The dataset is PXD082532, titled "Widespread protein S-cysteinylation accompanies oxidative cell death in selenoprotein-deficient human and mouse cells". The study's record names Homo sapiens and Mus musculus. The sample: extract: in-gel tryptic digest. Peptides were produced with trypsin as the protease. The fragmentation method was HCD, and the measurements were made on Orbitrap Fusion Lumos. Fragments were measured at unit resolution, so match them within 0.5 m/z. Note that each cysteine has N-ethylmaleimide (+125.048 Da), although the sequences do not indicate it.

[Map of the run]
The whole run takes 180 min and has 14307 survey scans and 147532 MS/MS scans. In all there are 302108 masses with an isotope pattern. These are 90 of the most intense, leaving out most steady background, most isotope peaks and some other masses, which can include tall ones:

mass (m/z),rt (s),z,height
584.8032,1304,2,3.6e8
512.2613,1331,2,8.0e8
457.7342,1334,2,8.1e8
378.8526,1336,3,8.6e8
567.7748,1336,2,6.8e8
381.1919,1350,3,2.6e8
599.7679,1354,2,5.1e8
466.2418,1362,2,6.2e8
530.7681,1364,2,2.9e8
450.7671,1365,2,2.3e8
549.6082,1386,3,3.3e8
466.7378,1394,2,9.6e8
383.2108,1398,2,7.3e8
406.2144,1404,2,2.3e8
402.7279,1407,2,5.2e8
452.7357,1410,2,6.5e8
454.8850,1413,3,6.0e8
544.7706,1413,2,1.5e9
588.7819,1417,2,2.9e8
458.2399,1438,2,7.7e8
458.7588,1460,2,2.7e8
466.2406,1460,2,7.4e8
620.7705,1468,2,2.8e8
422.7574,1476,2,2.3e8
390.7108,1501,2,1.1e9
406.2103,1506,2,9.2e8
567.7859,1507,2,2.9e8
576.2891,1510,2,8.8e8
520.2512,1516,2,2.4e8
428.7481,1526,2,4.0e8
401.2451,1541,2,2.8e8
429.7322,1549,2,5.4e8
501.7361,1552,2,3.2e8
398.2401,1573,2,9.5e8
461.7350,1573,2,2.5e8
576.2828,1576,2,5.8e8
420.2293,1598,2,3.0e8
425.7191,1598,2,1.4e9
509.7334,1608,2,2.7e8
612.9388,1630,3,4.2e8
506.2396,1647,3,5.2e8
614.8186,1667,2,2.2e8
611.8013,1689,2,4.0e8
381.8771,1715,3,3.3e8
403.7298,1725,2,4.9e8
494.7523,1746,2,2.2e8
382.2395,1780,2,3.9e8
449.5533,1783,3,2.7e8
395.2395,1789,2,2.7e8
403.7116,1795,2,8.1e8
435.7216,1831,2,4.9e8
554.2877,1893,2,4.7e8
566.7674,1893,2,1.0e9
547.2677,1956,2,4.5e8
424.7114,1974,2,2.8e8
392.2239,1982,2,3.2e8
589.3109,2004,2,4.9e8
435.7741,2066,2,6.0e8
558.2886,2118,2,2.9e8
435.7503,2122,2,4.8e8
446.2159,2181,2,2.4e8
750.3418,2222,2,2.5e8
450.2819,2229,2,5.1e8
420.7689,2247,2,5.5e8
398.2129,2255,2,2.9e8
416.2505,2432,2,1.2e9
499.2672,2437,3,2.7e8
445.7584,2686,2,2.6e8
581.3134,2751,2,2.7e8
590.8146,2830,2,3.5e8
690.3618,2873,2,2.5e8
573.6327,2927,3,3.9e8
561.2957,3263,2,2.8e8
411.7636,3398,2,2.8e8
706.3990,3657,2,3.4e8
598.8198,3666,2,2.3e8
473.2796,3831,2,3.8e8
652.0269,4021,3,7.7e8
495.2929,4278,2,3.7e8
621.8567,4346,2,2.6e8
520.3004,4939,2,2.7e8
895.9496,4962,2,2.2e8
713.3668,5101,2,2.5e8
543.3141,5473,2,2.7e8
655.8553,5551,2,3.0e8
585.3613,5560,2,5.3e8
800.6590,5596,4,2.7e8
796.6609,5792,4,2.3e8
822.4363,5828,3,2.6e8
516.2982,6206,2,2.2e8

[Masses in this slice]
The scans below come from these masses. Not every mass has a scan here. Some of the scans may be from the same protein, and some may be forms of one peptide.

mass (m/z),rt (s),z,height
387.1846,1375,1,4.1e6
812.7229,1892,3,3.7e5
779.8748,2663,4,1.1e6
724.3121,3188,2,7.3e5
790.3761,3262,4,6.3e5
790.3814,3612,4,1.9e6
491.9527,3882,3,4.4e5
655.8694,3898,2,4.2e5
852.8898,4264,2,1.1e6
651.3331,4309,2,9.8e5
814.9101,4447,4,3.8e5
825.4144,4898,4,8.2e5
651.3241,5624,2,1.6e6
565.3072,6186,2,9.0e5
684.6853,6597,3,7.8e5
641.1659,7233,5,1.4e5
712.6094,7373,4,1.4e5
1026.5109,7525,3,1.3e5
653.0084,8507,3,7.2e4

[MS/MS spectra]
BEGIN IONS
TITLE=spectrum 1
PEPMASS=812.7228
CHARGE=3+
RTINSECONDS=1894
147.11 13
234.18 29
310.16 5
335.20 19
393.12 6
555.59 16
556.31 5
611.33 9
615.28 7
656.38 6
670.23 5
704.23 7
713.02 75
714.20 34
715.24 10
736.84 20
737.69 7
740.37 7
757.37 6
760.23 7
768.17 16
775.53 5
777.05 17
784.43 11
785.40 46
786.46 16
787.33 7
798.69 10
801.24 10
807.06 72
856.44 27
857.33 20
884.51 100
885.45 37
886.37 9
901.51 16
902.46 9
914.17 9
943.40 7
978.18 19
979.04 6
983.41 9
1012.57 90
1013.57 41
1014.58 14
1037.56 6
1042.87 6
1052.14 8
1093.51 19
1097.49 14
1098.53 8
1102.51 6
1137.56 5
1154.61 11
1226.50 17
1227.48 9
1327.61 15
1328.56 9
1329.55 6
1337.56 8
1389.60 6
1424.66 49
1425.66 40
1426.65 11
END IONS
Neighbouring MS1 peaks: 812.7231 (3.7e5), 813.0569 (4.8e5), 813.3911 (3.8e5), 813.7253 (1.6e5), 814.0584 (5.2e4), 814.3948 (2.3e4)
Explained peaks:
  147.11 y1
  234.18 y2
  335.20 y3
  393.12 b7 2+
  555.59 b10 2+
  611.33 y5
  615.28 b5
  670.23 b12 2+
  713.02 y12 2+
  736.84 y19 3+
  740.37 y6
  757.37 a7
  775.53 b14-H2O 2+
  777.05 y13 2+
  784.43 b14 2+
  785.40 b7
  786.46 b7 isotope
  807.06 parent-H2O 3+
  856.44 a8
  884.51 b8
  885.45 b8 isotope
  978.18 b17 2+
  983.41 y8
  1012.57 b9
  1013.57 b9 isotope
  1097.49 y9
  1098.53 y9 isotope
  1102.51 b19 2+
  1226.50 y10
  1227.48 y10 isotope
  1327.61 y11
  1328.56 y11 isotope
  1424.66 y12
  1425.66 y12 isotope
Leading candidate: [+42.0106]-ADRETVAVKPTENNEEEFTSK - 0.25
Protein: Eukaryotic translation initiation factor 5B (EIF5B, O60841, Homo sapiens), if the peptide is right

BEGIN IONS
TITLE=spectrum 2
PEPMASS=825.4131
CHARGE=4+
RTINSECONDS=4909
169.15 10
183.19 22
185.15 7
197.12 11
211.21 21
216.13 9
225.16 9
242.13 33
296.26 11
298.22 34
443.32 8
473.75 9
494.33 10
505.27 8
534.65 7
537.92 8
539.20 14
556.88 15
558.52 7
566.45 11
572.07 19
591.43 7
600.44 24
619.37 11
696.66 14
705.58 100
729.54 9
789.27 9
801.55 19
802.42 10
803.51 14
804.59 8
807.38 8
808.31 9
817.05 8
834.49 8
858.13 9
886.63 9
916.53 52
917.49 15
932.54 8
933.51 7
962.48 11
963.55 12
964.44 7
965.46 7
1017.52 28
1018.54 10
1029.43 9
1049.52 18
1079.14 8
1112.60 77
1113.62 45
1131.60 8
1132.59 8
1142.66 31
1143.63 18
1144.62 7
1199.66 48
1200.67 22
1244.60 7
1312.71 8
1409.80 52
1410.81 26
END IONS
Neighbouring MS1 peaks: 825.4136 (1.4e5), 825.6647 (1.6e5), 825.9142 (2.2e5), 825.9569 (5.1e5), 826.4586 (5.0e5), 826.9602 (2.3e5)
Explained peaks:
  473.75 b8 2+
  505.27 y4
  534.65 b15 3+
  537.92 b10 2+
  566.45 b11 2+
  572.07 y10 2+
  591.43 b17 3+
  619.37 y5
  801.55 b15 2+
  803.51 y7
  804.59 y7 isotope
  858.13 b16 2+
  886.63 b17 2+
  932.54 y8
  963.55 b19-H2O 2+
  1017.52 b9
  1018.54 b9 isotope
  1029.43 b20 2+
  1079.14 b21 2+
  1131.60 b11
  1142.66 y10
  1143.63 y10 isotope
  1244.60 b12
Leading candidate: [+42.0106]-HTHVQDGEAGGITQQIGATNVPLEAINEQTK - 0.60
Protein: Eukaryotic translation initiation factor 5B (EIF5B, O60841, Homo sapiens), if the peptide is right

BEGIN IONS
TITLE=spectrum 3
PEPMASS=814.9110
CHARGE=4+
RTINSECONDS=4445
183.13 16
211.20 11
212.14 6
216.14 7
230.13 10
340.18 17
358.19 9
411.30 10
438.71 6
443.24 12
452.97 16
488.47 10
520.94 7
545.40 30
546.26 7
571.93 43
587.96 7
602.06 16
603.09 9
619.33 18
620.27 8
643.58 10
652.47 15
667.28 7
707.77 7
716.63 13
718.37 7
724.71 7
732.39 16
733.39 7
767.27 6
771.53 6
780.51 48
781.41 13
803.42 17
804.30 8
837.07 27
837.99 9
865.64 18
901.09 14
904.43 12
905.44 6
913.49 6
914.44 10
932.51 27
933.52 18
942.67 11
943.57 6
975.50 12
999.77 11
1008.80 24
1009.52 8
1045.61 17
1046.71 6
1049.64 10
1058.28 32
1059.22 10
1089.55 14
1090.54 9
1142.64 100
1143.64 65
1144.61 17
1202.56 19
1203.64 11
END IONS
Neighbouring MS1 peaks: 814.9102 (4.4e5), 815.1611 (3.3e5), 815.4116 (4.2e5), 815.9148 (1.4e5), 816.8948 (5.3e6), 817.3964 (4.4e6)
Explained peaks:
  211.20 a2
  230.13 y2-H2O
  358.19 b3-H2O or y3-H2O
  452.97 b8 2+
  488.47 b9 2+
  545.40 b11 2+
  571.93 y10 2+
  602.06 b12 2+
  619.33 y5
  620.27 y5 isotope
  652.47 b13 2+
  716.63 b14 2+
  718.37 b6
  732.39 y6
  733.39 y6 isotope
  771.53 b15-H2O 2+
  780.51 b15 2+
  803.42 y7
  804.30 y7 isotope
  837.07 b16 2+
  865.64 b17 2+
  901.09 b18 2+
  904.43 b8
  905.44 b8 isotope
  913.49 y17 2+
  914.44 y8-H2O
  932.51 y8
  933.52 y8 isotope
  942.67 b19-H2O 2+
  975.50 b9
  1008.80 b20 2+
  1045.61 y9
  1046.71 y9 isotope
  1058.28 b21 2+
  1089.55 b11
  1090.54 b11 isotope
  1142.64 y10
  1143.64 y10 isotope
  1202.56 b12
  1203.64 b12 isotope
Leading candidate: HTHVQDGEAGGITQQIGATNVPLEAINEQTK - 0.99
Protein: Eukaryotic translation initiation factor 5B (EIF5B, O60841, Homo sapiens)

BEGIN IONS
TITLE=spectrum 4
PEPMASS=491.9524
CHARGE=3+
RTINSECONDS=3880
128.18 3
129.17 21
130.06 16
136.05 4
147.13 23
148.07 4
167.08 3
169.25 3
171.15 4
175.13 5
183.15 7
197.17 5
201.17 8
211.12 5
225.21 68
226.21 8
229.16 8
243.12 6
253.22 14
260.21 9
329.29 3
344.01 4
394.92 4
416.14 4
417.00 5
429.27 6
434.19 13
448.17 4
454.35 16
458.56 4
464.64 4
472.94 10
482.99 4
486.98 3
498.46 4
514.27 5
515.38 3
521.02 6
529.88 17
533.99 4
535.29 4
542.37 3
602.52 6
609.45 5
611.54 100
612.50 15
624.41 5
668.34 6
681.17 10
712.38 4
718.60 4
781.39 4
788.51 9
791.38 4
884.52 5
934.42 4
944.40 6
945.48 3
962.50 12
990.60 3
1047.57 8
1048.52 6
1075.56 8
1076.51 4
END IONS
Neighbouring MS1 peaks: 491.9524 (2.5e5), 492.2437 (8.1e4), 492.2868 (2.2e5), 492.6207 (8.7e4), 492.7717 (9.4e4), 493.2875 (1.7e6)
Explained peaks:
  129.17 y1-H2O
  136.05 immonium Y
  147.13 y1
  225.21 a2
  253.22 b2
  260.21 y2
  329.29 y3-H2O
  394.92 y8 2+
  434.19 y4
  472.94 y9 2+
  529.88 y10 2+
  611.54 y11 2+
  788.51 y8
Leading candidate: [+26.0157]-LLYNRPGTVSSLK - 0.85
Protein: Protein DEK (DEK, P35659, Homo sapiens)

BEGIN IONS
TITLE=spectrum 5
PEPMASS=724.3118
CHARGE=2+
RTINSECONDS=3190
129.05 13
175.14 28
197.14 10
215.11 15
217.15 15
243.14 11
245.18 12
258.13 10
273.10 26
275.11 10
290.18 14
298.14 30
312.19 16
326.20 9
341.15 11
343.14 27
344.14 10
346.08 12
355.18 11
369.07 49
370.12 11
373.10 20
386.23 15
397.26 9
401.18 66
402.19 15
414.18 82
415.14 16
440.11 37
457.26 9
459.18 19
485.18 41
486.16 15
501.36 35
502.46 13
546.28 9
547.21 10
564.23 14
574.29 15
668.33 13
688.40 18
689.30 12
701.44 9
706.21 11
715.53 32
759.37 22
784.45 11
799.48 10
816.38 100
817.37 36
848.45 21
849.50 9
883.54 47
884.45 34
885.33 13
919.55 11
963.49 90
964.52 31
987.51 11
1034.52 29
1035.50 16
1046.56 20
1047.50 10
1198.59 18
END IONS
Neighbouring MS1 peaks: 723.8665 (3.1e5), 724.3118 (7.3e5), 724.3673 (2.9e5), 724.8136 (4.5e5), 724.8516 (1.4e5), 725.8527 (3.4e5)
Explained peaks:
  175.14 y1
  312.19 y2
  326.20 b2-NH3
  343.14 b2
  386.23 a3
  414.18 b3
  415.14 b3 isotope
  457.26 a4
  459.18 y3
  485.18 b4
  486.16 b4 isotope
  574.29 y4
  688.40 y5
  715.53 parent-H2O 2+
  759.37 y6
  816.38 y7
  817.37 y7 isotope
  963.49 y8
  964.52 y8 isotope
  1034.52 y9
  1035.50 y9 isotope
Leading candidate: CNAAFGANDFHR - 0.99
Protein: E3 ubiquitin-protein ligase BRE1A (RNF20, Q5VTR2, Homo sapiens)

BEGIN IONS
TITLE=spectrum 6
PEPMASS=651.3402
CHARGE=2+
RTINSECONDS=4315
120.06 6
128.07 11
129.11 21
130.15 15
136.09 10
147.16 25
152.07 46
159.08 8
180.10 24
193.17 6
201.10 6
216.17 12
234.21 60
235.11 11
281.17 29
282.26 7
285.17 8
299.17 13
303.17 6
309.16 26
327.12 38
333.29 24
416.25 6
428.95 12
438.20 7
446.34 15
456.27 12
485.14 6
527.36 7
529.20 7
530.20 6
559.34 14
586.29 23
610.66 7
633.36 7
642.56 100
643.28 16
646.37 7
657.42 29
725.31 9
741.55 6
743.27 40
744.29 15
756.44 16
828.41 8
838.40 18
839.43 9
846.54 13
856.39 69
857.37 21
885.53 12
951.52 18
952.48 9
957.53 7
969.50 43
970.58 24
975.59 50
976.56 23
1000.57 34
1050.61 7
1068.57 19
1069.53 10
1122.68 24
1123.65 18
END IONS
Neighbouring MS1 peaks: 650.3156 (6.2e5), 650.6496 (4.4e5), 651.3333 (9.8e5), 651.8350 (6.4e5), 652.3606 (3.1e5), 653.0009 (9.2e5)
Explained peaks:
  120.06 immonium F
  129.11 y1-H2O
  147.16 y1
  152.07 a1
  180.10 b1
  216.17 y2-H2O
  234.21 y2
  299.17 a2
  309.16 b2-H2O
  327.12 b2
  333.29 y3
  428.95 b7 2+
  438.20 b3-H2O
  446.34 y4
  456.27 b3
  527.36 b4
  559.34 y5
  642.56 parent-H2O 2+
  657.42 y6-NH3
  725.31 b6-H2O
  743.27 b6
  744.29 b6 isotope
  838.40 b7-H2O
  839.43 b7-H2O isotope
  846.54 y8
  856.39 b7
  857.37 b7 isotope
  951.52 b8-H2O
  952.48 b8-H2O isotope
  957.53 y9-H2O
  969.50 b8
  970.58 b8 isotope
  975.59 y9
  976.56 y9 isotope
  1050.61 b9-H2O
  1068.57 b9
  1069.53 b9 isotope
  1122.68 y10
  1123.65 y10 isotope
Leading candidate: [+42.0106]-HFEATDILVSK - 0.85
Protein: Eukaryotic translation initiation factor 5B (EIF5B, O60841, Homo sapiens)

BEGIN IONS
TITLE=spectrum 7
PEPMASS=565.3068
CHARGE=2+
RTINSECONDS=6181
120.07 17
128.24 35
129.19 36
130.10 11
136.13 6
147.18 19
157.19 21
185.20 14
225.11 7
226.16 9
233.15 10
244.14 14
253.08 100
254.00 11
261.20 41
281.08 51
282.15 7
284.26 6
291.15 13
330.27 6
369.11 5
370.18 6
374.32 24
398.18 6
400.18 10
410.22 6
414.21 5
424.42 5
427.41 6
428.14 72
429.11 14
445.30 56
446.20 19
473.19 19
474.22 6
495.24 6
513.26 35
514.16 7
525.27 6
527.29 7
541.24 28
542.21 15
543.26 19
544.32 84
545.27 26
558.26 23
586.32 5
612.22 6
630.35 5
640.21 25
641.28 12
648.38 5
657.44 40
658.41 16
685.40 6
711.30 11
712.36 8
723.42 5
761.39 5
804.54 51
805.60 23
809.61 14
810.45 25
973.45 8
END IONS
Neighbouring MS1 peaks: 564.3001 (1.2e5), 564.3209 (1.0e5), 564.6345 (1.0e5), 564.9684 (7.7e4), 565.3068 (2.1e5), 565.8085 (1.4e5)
Explained peaks:
  120.07 immonium F
  129.19 y1-H2O
  147.18 y1
  244.14 y2-NH3
  261.20 y2
  374.32 y3
  445.30 y4
  446.20 y4 isotope
  473.19 b3
  474.22 b3 isotope
  527.29 y5-NH3
  544.32 y5
  545.27 y5 isotope
  558.26 a4
  586.32 b4
  657.44 y6
  658.41 y6 isotope
  685.40 b5
  804.54 y7
  805.60 y7 isotope
Leading candidate: CPFIVALNK - 0.99
Protein: Eukaryotic translation initiation factor 5B (EIF5B, O60841, Homo sapiens)

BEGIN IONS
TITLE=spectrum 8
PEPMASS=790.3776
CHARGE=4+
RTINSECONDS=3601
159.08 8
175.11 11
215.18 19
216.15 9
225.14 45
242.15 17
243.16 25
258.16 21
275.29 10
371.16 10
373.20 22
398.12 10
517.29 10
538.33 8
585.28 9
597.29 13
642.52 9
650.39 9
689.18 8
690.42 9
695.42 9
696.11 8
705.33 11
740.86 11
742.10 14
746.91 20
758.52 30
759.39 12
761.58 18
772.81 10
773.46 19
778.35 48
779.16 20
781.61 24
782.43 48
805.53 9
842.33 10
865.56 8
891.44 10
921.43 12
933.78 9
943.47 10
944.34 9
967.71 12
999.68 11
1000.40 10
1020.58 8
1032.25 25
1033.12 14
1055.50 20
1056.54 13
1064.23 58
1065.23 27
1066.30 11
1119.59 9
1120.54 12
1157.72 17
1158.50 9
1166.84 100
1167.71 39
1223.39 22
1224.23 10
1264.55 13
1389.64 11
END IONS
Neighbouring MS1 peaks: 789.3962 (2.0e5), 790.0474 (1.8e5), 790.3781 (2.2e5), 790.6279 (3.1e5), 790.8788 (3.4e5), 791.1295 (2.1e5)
Explained peaks:
  215.18 a2
  225.14 b2-H2O
  243.16 b2
  258.16 y2-NH3
  275.29 y2
  373.20 y3-NH3
  597.29 b6-H2O
  690.42 y6
  695.42 y13 2+
  761.58 b15-H2O 2+
  778.35 y22 3+
  805.53 y7
  1055.50 b21 2+
  1120.54 y10
  1166.84 y22 2+
  1223.39 y23 2+
  1389.64 y13
Leading candidate: [+42.0106]-VTVDTGVIPASEEKAETPTAAEDDNEGDKK - 0.35
Protein: Eukaryotic translation initiation factor 5B (EIF5B, O60841, Homo sapiens), if the peptide is right

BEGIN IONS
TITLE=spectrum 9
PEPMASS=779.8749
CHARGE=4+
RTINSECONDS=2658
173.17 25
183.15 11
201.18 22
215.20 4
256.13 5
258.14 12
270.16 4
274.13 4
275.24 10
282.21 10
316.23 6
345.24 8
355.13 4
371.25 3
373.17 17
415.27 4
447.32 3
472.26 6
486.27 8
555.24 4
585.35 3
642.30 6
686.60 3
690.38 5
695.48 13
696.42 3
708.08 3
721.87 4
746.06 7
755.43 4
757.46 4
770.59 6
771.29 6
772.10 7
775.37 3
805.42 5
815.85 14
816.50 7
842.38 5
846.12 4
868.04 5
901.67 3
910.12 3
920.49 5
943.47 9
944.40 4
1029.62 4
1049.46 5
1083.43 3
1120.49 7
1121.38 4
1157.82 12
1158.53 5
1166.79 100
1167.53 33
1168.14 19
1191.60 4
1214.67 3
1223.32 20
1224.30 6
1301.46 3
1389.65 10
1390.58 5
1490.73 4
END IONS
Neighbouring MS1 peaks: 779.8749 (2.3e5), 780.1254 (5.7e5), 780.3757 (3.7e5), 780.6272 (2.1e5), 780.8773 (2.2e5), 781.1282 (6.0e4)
Explained peaks:
  173.17 a2
  183.15 b2-H2O
  201.18 b2
  258.14 y2-NH3
  275.24 y2
  282.21 b3-H2O
  373.17 y3-NH3
  415.27 b4
  447.32 y4
  555.24 b6-H2O
  690.38 y6
  695.48 y13 2+
  805.42 y7
  815.85 y23 3+
  846.12 y16 2+
  910.12 y17 2+
  920.49 y8
  1049.46 y9
  1120.49 y10
  1121.38 y10 isotope
  1157.82 y22-H2O 2+
  1166.79 y22 2+
  1191.60 y11
  1223.32 y23 2+
  1301.46 y25 2+
  1389.65 y13
  1390.58 y13 isotope
  1490.73 y14
Leading candidate: VTVDTGVIPASEEKAETPTAAEDDNEGDKK - 0.99
Protein: Eukaryotic translation initiation factor 5B (EIF5B, O60841, Homo sapiens)

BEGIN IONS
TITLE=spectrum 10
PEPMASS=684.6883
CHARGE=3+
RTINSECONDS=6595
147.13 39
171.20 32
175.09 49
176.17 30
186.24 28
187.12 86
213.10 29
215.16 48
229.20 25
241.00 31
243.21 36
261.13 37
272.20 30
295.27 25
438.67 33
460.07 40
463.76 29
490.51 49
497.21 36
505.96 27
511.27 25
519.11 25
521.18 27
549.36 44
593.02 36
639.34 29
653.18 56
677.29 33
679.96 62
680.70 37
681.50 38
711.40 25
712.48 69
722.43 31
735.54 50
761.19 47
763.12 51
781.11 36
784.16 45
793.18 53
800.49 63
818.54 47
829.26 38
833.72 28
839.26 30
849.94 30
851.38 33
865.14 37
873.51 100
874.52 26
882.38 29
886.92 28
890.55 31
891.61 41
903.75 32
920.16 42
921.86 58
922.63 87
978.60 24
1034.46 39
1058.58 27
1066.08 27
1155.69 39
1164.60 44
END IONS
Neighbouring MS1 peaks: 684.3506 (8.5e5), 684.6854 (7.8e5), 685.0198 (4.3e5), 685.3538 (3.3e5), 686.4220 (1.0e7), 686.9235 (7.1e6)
Explained peaks: none made
Leading candidate: unassigned

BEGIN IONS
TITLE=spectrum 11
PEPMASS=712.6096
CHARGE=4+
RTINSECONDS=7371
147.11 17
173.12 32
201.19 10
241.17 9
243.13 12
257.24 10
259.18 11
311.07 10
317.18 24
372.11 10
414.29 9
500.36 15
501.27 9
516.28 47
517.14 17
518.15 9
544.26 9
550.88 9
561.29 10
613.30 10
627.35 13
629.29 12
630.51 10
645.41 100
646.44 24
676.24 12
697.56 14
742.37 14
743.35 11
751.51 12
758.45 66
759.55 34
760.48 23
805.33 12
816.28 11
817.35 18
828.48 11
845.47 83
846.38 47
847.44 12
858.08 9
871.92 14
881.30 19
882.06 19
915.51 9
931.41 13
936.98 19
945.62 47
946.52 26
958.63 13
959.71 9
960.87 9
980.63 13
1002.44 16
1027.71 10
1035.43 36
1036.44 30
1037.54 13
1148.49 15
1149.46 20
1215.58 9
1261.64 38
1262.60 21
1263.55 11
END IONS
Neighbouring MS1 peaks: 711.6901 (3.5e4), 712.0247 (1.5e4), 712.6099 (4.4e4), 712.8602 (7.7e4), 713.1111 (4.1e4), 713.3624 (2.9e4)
Explained peaks: none made
Leading candidate: unknown

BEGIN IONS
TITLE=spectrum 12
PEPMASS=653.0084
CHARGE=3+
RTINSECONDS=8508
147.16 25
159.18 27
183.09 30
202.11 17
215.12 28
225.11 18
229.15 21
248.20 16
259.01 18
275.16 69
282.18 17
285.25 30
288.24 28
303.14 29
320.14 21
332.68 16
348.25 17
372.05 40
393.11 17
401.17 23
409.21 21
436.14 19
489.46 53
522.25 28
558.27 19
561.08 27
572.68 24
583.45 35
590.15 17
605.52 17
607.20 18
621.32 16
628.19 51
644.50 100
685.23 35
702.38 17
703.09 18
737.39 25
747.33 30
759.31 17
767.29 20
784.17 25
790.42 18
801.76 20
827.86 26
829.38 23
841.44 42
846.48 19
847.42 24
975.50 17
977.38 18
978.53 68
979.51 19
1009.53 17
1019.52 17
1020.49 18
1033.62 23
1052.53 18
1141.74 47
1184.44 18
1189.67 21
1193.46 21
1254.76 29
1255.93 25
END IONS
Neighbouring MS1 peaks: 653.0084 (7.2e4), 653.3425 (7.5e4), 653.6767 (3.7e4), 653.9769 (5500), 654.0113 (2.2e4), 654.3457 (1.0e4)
Explained peaks:
  147.16 y1
  248.20 y2
  275.16 a2
  285.25 b2-H2O
  303.14 b2
  489.46 y8 2+
  628.19 y10 2+
  737.39 b12-H2O 2+
  827.86 y14 2+
  841.44 y7
  846.48 b14-H2O 2+
  978.53 y8
  1141.74 y9
  1254.76 y10
  1255.93 y10 isotope
Leading candidate: [+42.0106]-IFSAEIIYHLFDAFTK - 0.85
Protein: Eukaryotic translation initiation factor 5B (EIF5B, O60841, Homo sapiens)

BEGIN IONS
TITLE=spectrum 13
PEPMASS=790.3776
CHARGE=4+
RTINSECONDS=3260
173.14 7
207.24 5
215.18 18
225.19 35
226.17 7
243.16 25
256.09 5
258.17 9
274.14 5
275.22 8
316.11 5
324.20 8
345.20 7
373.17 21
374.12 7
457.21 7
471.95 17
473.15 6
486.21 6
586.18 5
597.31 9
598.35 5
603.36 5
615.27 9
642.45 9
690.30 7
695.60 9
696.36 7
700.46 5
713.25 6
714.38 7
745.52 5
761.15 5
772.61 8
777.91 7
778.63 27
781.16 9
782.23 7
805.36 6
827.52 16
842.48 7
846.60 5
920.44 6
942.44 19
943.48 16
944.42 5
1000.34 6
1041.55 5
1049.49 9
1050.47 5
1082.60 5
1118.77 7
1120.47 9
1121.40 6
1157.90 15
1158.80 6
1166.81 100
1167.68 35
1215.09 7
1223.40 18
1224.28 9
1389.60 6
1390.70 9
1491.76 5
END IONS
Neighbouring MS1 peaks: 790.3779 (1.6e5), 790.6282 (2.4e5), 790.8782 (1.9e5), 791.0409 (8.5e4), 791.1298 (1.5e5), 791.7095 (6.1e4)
Explained peaks:
  215.18 a2
  225.19 b2-H2O
  243.16 b2
  258.17 y2-NH3
  275.22 y2
  324.20 b3-H2O
  373.17 y3-NH3
  374.12 y3-NH3 isotope
  457.21 b4
  597.31 b6-H2O
  615.27 b6
  690.30 y6
  695.60 y13 2+
  714.38 b7
  805.36 y7
  827.52 b8
  920.44 y8
  1049.49 y9
  1050.47 y9 isotope
  1120.47 y10
  1121.40 y10 isotope
  1166.81 y22 2+
  1223.40 y23 2+
  1389.60 y13
Leading candidate: [+42.0106]-VTVDTGVIPASEEKAETPTAAEDDNEGDKK - 0.35
Protein: Eukaryotic translation initiation factor 5B (EIF5B, O60841, Homo sapiens), if the peptide is right

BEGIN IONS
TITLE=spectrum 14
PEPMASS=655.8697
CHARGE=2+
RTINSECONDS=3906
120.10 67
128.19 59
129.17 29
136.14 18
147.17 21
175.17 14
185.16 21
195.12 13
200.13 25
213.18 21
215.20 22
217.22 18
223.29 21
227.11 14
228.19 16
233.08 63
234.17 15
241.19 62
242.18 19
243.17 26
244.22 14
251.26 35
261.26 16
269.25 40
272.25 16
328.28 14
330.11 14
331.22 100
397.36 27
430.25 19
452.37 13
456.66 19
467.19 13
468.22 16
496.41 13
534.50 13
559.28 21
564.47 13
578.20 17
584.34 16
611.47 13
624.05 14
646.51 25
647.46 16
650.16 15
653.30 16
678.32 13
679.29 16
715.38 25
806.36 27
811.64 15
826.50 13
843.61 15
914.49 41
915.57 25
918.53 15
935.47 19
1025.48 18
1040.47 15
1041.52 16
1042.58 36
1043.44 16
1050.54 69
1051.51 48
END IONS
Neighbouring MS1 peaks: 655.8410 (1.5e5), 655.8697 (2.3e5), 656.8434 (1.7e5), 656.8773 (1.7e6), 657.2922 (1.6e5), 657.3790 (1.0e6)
Explained peaks:
  128.19 a1
  147.17 y1
  234.17 y2
  241.19 a2
  251.26 b2-H2O
  269.25 b2
  331.22 y3
  397.36 b3
  430.25 y4
  468.22 b4
  559.28 y5
  653.30 b6
  715.38 y7
  826.50 y8-NH3
  843.61 y8
  914.49 y9
  915.57 y9 isotope
  1042.58 y10
  1043.44 y10 isotope
Leading candidate: [+42.0106]-LLQAQGVEVPSK - 0.80
Protein: Eukaryotic translation initiation factor 5B (EIF5B, O60841, Homo sapiens), if the peptide is right

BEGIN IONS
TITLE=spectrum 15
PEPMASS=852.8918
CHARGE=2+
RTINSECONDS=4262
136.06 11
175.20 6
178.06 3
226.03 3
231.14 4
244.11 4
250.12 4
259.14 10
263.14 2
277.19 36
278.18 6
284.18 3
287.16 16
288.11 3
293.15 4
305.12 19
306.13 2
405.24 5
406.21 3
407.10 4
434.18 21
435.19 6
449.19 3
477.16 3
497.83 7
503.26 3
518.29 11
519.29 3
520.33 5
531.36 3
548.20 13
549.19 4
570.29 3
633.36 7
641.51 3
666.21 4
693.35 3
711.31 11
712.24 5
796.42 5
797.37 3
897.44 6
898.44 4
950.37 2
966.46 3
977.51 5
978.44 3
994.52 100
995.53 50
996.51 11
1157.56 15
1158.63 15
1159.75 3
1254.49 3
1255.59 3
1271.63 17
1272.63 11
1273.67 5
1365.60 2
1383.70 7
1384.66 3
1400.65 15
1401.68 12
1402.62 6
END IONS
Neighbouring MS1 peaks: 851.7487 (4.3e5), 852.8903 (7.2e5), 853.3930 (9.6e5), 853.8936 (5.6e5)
Explained peaks:
  136.06 immonium Y
  175.20 y1
  277.19 a2
  287.16 b2-H2O or y2-NH3
  305.12 b2
  405.24 y3
  434.18 b3
  435.19 b3 isotope
  449.19 y7 2+
  497.83 y8 2+
  518.29 y4
  519.29 y4 isotope
  520.33 a4
  531.36 b4-NH3
  548.20 b4
  549.19 b4 isotope
  633.36 y5
  693.35 b5-H2O
  711.31 b5
  712.24 b5 isotope
  796.42 y6
  897.44 y7
  898.44 y7 isotope
  977.51 y8-NH3
  978.44 y8-NH3 isotope
  994.52 y8
  995.53 y8 isotope
  1157.56 y9
  1254.49 y10-NH3
  1271.63 y10
  1272.63 y10 isotope
  1400.65 y11
Leading candidate: [+42.0106]-VYENYPTYDLTER - 0.80
Protein: Protein DEK (DEK, P35659, Homo sapiens), if the peptide is right

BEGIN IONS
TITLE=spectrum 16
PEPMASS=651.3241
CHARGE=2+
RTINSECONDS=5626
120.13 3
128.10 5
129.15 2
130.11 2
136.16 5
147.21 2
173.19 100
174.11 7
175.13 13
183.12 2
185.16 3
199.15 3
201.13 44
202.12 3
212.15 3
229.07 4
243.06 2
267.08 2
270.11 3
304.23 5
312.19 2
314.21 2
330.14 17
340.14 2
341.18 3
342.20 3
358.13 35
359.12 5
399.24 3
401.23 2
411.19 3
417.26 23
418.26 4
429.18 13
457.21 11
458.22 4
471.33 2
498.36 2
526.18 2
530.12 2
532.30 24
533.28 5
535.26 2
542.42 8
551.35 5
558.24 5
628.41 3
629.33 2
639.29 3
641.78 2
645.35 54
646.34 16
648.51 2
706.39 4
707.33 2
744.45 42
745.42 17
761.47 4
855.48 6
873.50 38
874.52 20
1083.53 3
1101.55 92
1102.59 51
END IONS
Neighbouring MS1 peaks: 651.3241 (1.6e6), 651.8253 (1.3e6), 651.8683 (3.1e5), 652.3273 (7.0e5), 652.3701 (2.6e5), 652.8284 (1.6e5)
Explained peaks:
  173.19 a2
  175.13 y1
  183.12 b2-H2O
  201.13 b2
  304.23 y2
  399.24 y3-H2O
  401.23 a3
  411.19 b3-H2O
  417.26 y3
  418.26 y3 isotope
  429.18 b3
  532.30 y4
  533.28 y4 isotope
  551.35 y8 2+
  558.24 b4
  628.41 y5-NH3
  639.29 b5-H2O
  645.35 y5
  646.34 y5 isotope
  744.45 y6
  745.42 y6 isotope
  855.48 y7-H2O
  873.50 y7
  874.52 y7 isotope
  1083.53 y8-H2O
  1101.55 y8
  1102.59 y8 isotope
Leading candidate: SICEVLDLER - 0.99
Protein: Protein DEK (DEK, P35659, Homo sapiens)

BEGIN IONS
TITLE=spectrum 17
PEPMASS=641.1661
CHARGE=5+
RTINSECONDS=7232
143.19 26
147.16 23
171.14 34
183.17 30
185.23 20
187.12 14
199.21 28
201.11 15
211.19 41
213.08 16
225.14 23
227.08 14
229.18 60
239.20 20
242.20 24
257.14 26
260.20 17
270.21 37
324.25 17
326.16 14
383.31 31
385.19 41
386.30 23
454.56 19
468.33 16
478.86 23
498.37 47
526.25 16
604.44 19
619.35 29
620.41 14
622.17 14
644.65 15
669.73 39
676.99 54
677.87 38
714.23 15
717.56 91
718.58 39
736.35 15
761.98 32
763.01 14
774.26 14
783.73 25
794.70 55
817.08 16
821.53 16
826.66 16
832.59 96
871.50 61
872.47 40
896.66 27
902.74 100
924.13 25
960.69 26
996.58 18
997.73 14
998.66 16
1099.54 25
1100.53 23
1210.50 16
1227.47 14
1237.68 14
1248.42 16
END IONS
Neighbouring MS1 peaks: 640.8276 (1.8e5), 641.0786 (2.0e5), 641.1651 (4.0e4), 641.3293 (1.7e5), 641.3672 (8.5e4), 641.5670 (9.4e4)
Explained peaks:
  147.16 y1
  229.18 a2
  239.20 b2-H2O
  242.20 y2-H2O
  257.14 b2
  260.20 y2
  385.19 b4
  498.37 b5
  526.25 y4
  619.35 y10 2+
  717.56 y12 2+
  736.35 b20 3+
  794.70 y20 3+
  821.53 b8
  960.69 y16 2+
  996.58 y8
  1237.68 y10
Leading candidate: [+42.0106]-TLAGLPLLVAYKEDEIPVLKDELIHELK - 0.85
Protein: Eukaryotic translation initiation factor 5B (EIF5B, O60841, Homo sapiens)

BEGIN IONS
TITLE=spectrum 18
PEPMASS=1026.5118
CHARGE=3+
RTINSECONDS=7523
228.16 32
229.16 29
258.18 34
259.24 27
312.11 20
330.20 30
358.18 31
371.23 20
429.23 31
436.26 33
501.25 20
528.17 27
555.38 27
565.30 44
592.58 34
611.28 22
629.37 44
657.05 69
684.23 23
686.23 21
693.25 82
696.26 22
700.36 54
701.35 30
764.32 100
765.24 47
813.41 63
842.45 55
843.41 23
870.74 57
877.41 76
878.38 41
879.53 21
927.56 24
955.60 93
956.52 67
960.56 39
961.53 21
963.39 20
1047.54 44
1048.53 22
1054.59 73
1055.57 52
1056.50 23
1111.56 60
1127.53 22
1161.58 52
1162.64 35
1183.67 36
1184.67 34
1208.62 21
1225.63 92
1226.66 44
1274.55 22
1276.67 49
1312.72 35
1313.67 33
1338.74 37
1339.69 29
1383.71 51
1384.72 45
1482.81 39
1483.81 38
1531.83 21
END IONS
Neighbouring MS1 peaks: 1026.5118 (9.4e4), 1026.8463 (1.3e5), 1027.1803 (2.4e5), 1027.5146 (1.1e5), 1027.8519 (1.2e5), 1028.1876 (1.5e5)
Explained peaks:
  436.26 y3
  528.17 b10 2+
  565.30 y4
  592.58 b11 2+
  657.05 b12 2+
  693.25 y5
  764.32 y6
  765.24 y6 isotope
  842.45 b8
  843.41 b8 isotope
  870.74 b16 2+
  877.41 y7
  878.38 y7 isotope
  955.60 b9
  956.52 b9 isotope
  1054.59 b10
  1055.57 b10 isotope
  1111.56 y9
  1183.67 b11
  1184.67 b11 isotope
  1208.62 y10-NH3
  1225.63 y10
  1226.66 y10 isotope
  1312.72 b12
  1313.67 b12 isotope
  1338.74 y11
  1339.69 y11 isotope
  1383.71 b13
  1384.72 b13 isotope
  1482.81 b14
  1483.81 b14 isotope
Leading candidate: KLNSGDNLIVEEAVQELNSFLAQENM[+15.9949]R - 0.99
Protein: E3 ubiquitin-protein ligase BRE1A (RNF20, Q5VTR2, Homo sapiens)

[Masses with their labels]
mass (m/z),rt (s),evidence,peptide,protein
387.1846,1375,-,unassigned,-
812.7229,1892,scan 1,[+42.0106]-ADRETVAVKPTENNEEEFTSK (only a guess),"EIF5B, if the peptide is right"
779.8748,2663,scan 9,VTVDTGVIPASEEKAETPTAAEDDNEGDKK,EIF5B
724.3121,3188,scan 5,CNAAFGANDFHR,RNF20
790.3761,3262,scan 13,[+42.0106]-VTVDTGVIPASEEKAETPTAAEDDNEGDKK (only a guess),"EIF5B, if the peptide is right"
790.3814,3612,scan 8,[+42.0106]-VTVDTGVIPASEEKAETPTAAEDDNEGDKK (only a guess),"EIF5B, if the peptide is right"
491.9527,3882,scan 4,[+26.0157]-LLYNRPGTVSSLK,DEK
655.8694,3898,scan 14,[+42.0106]-LLQAQGVEVPSK (uncertain),"EIF5B, if the peptide is right"
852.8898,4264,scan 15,[+42.0106]-VYENYPTYDLTER (uncertain),"DEK, if the peptide is right"
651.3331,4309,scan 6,[+42.0106]-HFEATDILVSK,EIF5B
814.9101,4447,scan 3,HTHVQDGEAGGITQQIGATNVPLEAINEQTK,EIF5B
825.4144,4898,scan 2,[+42.0106]-HTHVQDGEAGGITQQIGATNVPLEAINEQTK (uncertain),"EIF5B, if the peptide is right"
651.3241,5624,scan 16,SICEVLDLER,DEK
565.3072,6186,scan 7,CPFIVALNK,EIF5B
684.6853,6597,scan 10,unassigned,-
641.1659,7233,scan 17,[+42.0106]-TLAGLPLLVAYKEDEIPVLKDELIHELK,EIF5B
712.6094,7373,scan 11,unassigned,-
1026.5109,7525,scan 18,KLNSGDNLIVEEAVQELNSFLAQENM[+15.9949]R,RNF20
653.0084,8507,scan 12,[+42.0106]-IFSAEIIYHLFDAFTK,EIF5B

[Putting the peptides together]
- Scans 3, 6, 7, 9, 12 and 17: 6 peptides of Eukaryotic translation initiation factor 5B (EIF5B, O60841, Homo sapiens). These scans cover residues 285-314, 653-683, 749-757, 941-968, 1056-1071 and 1175-1185 of its 1220 residues. Scans 1, 2, 8, 13 and 14 may belong here too.
- Scans 4 and 16: 2 peptides of Protein DEK (DEK, P35659, Homo sapiens). These scans cover residues 112-124 and 159-168 of its 375 residues. Scan 15 may belong here too.
- Scans 5 and 18: 2 peptides of E3 ubiquitin-protein ligase BRE1A (RNF20, Q5VTR2, Homo sapiens). These scans cover residues 205-231 and 960-971 of its 975 residues.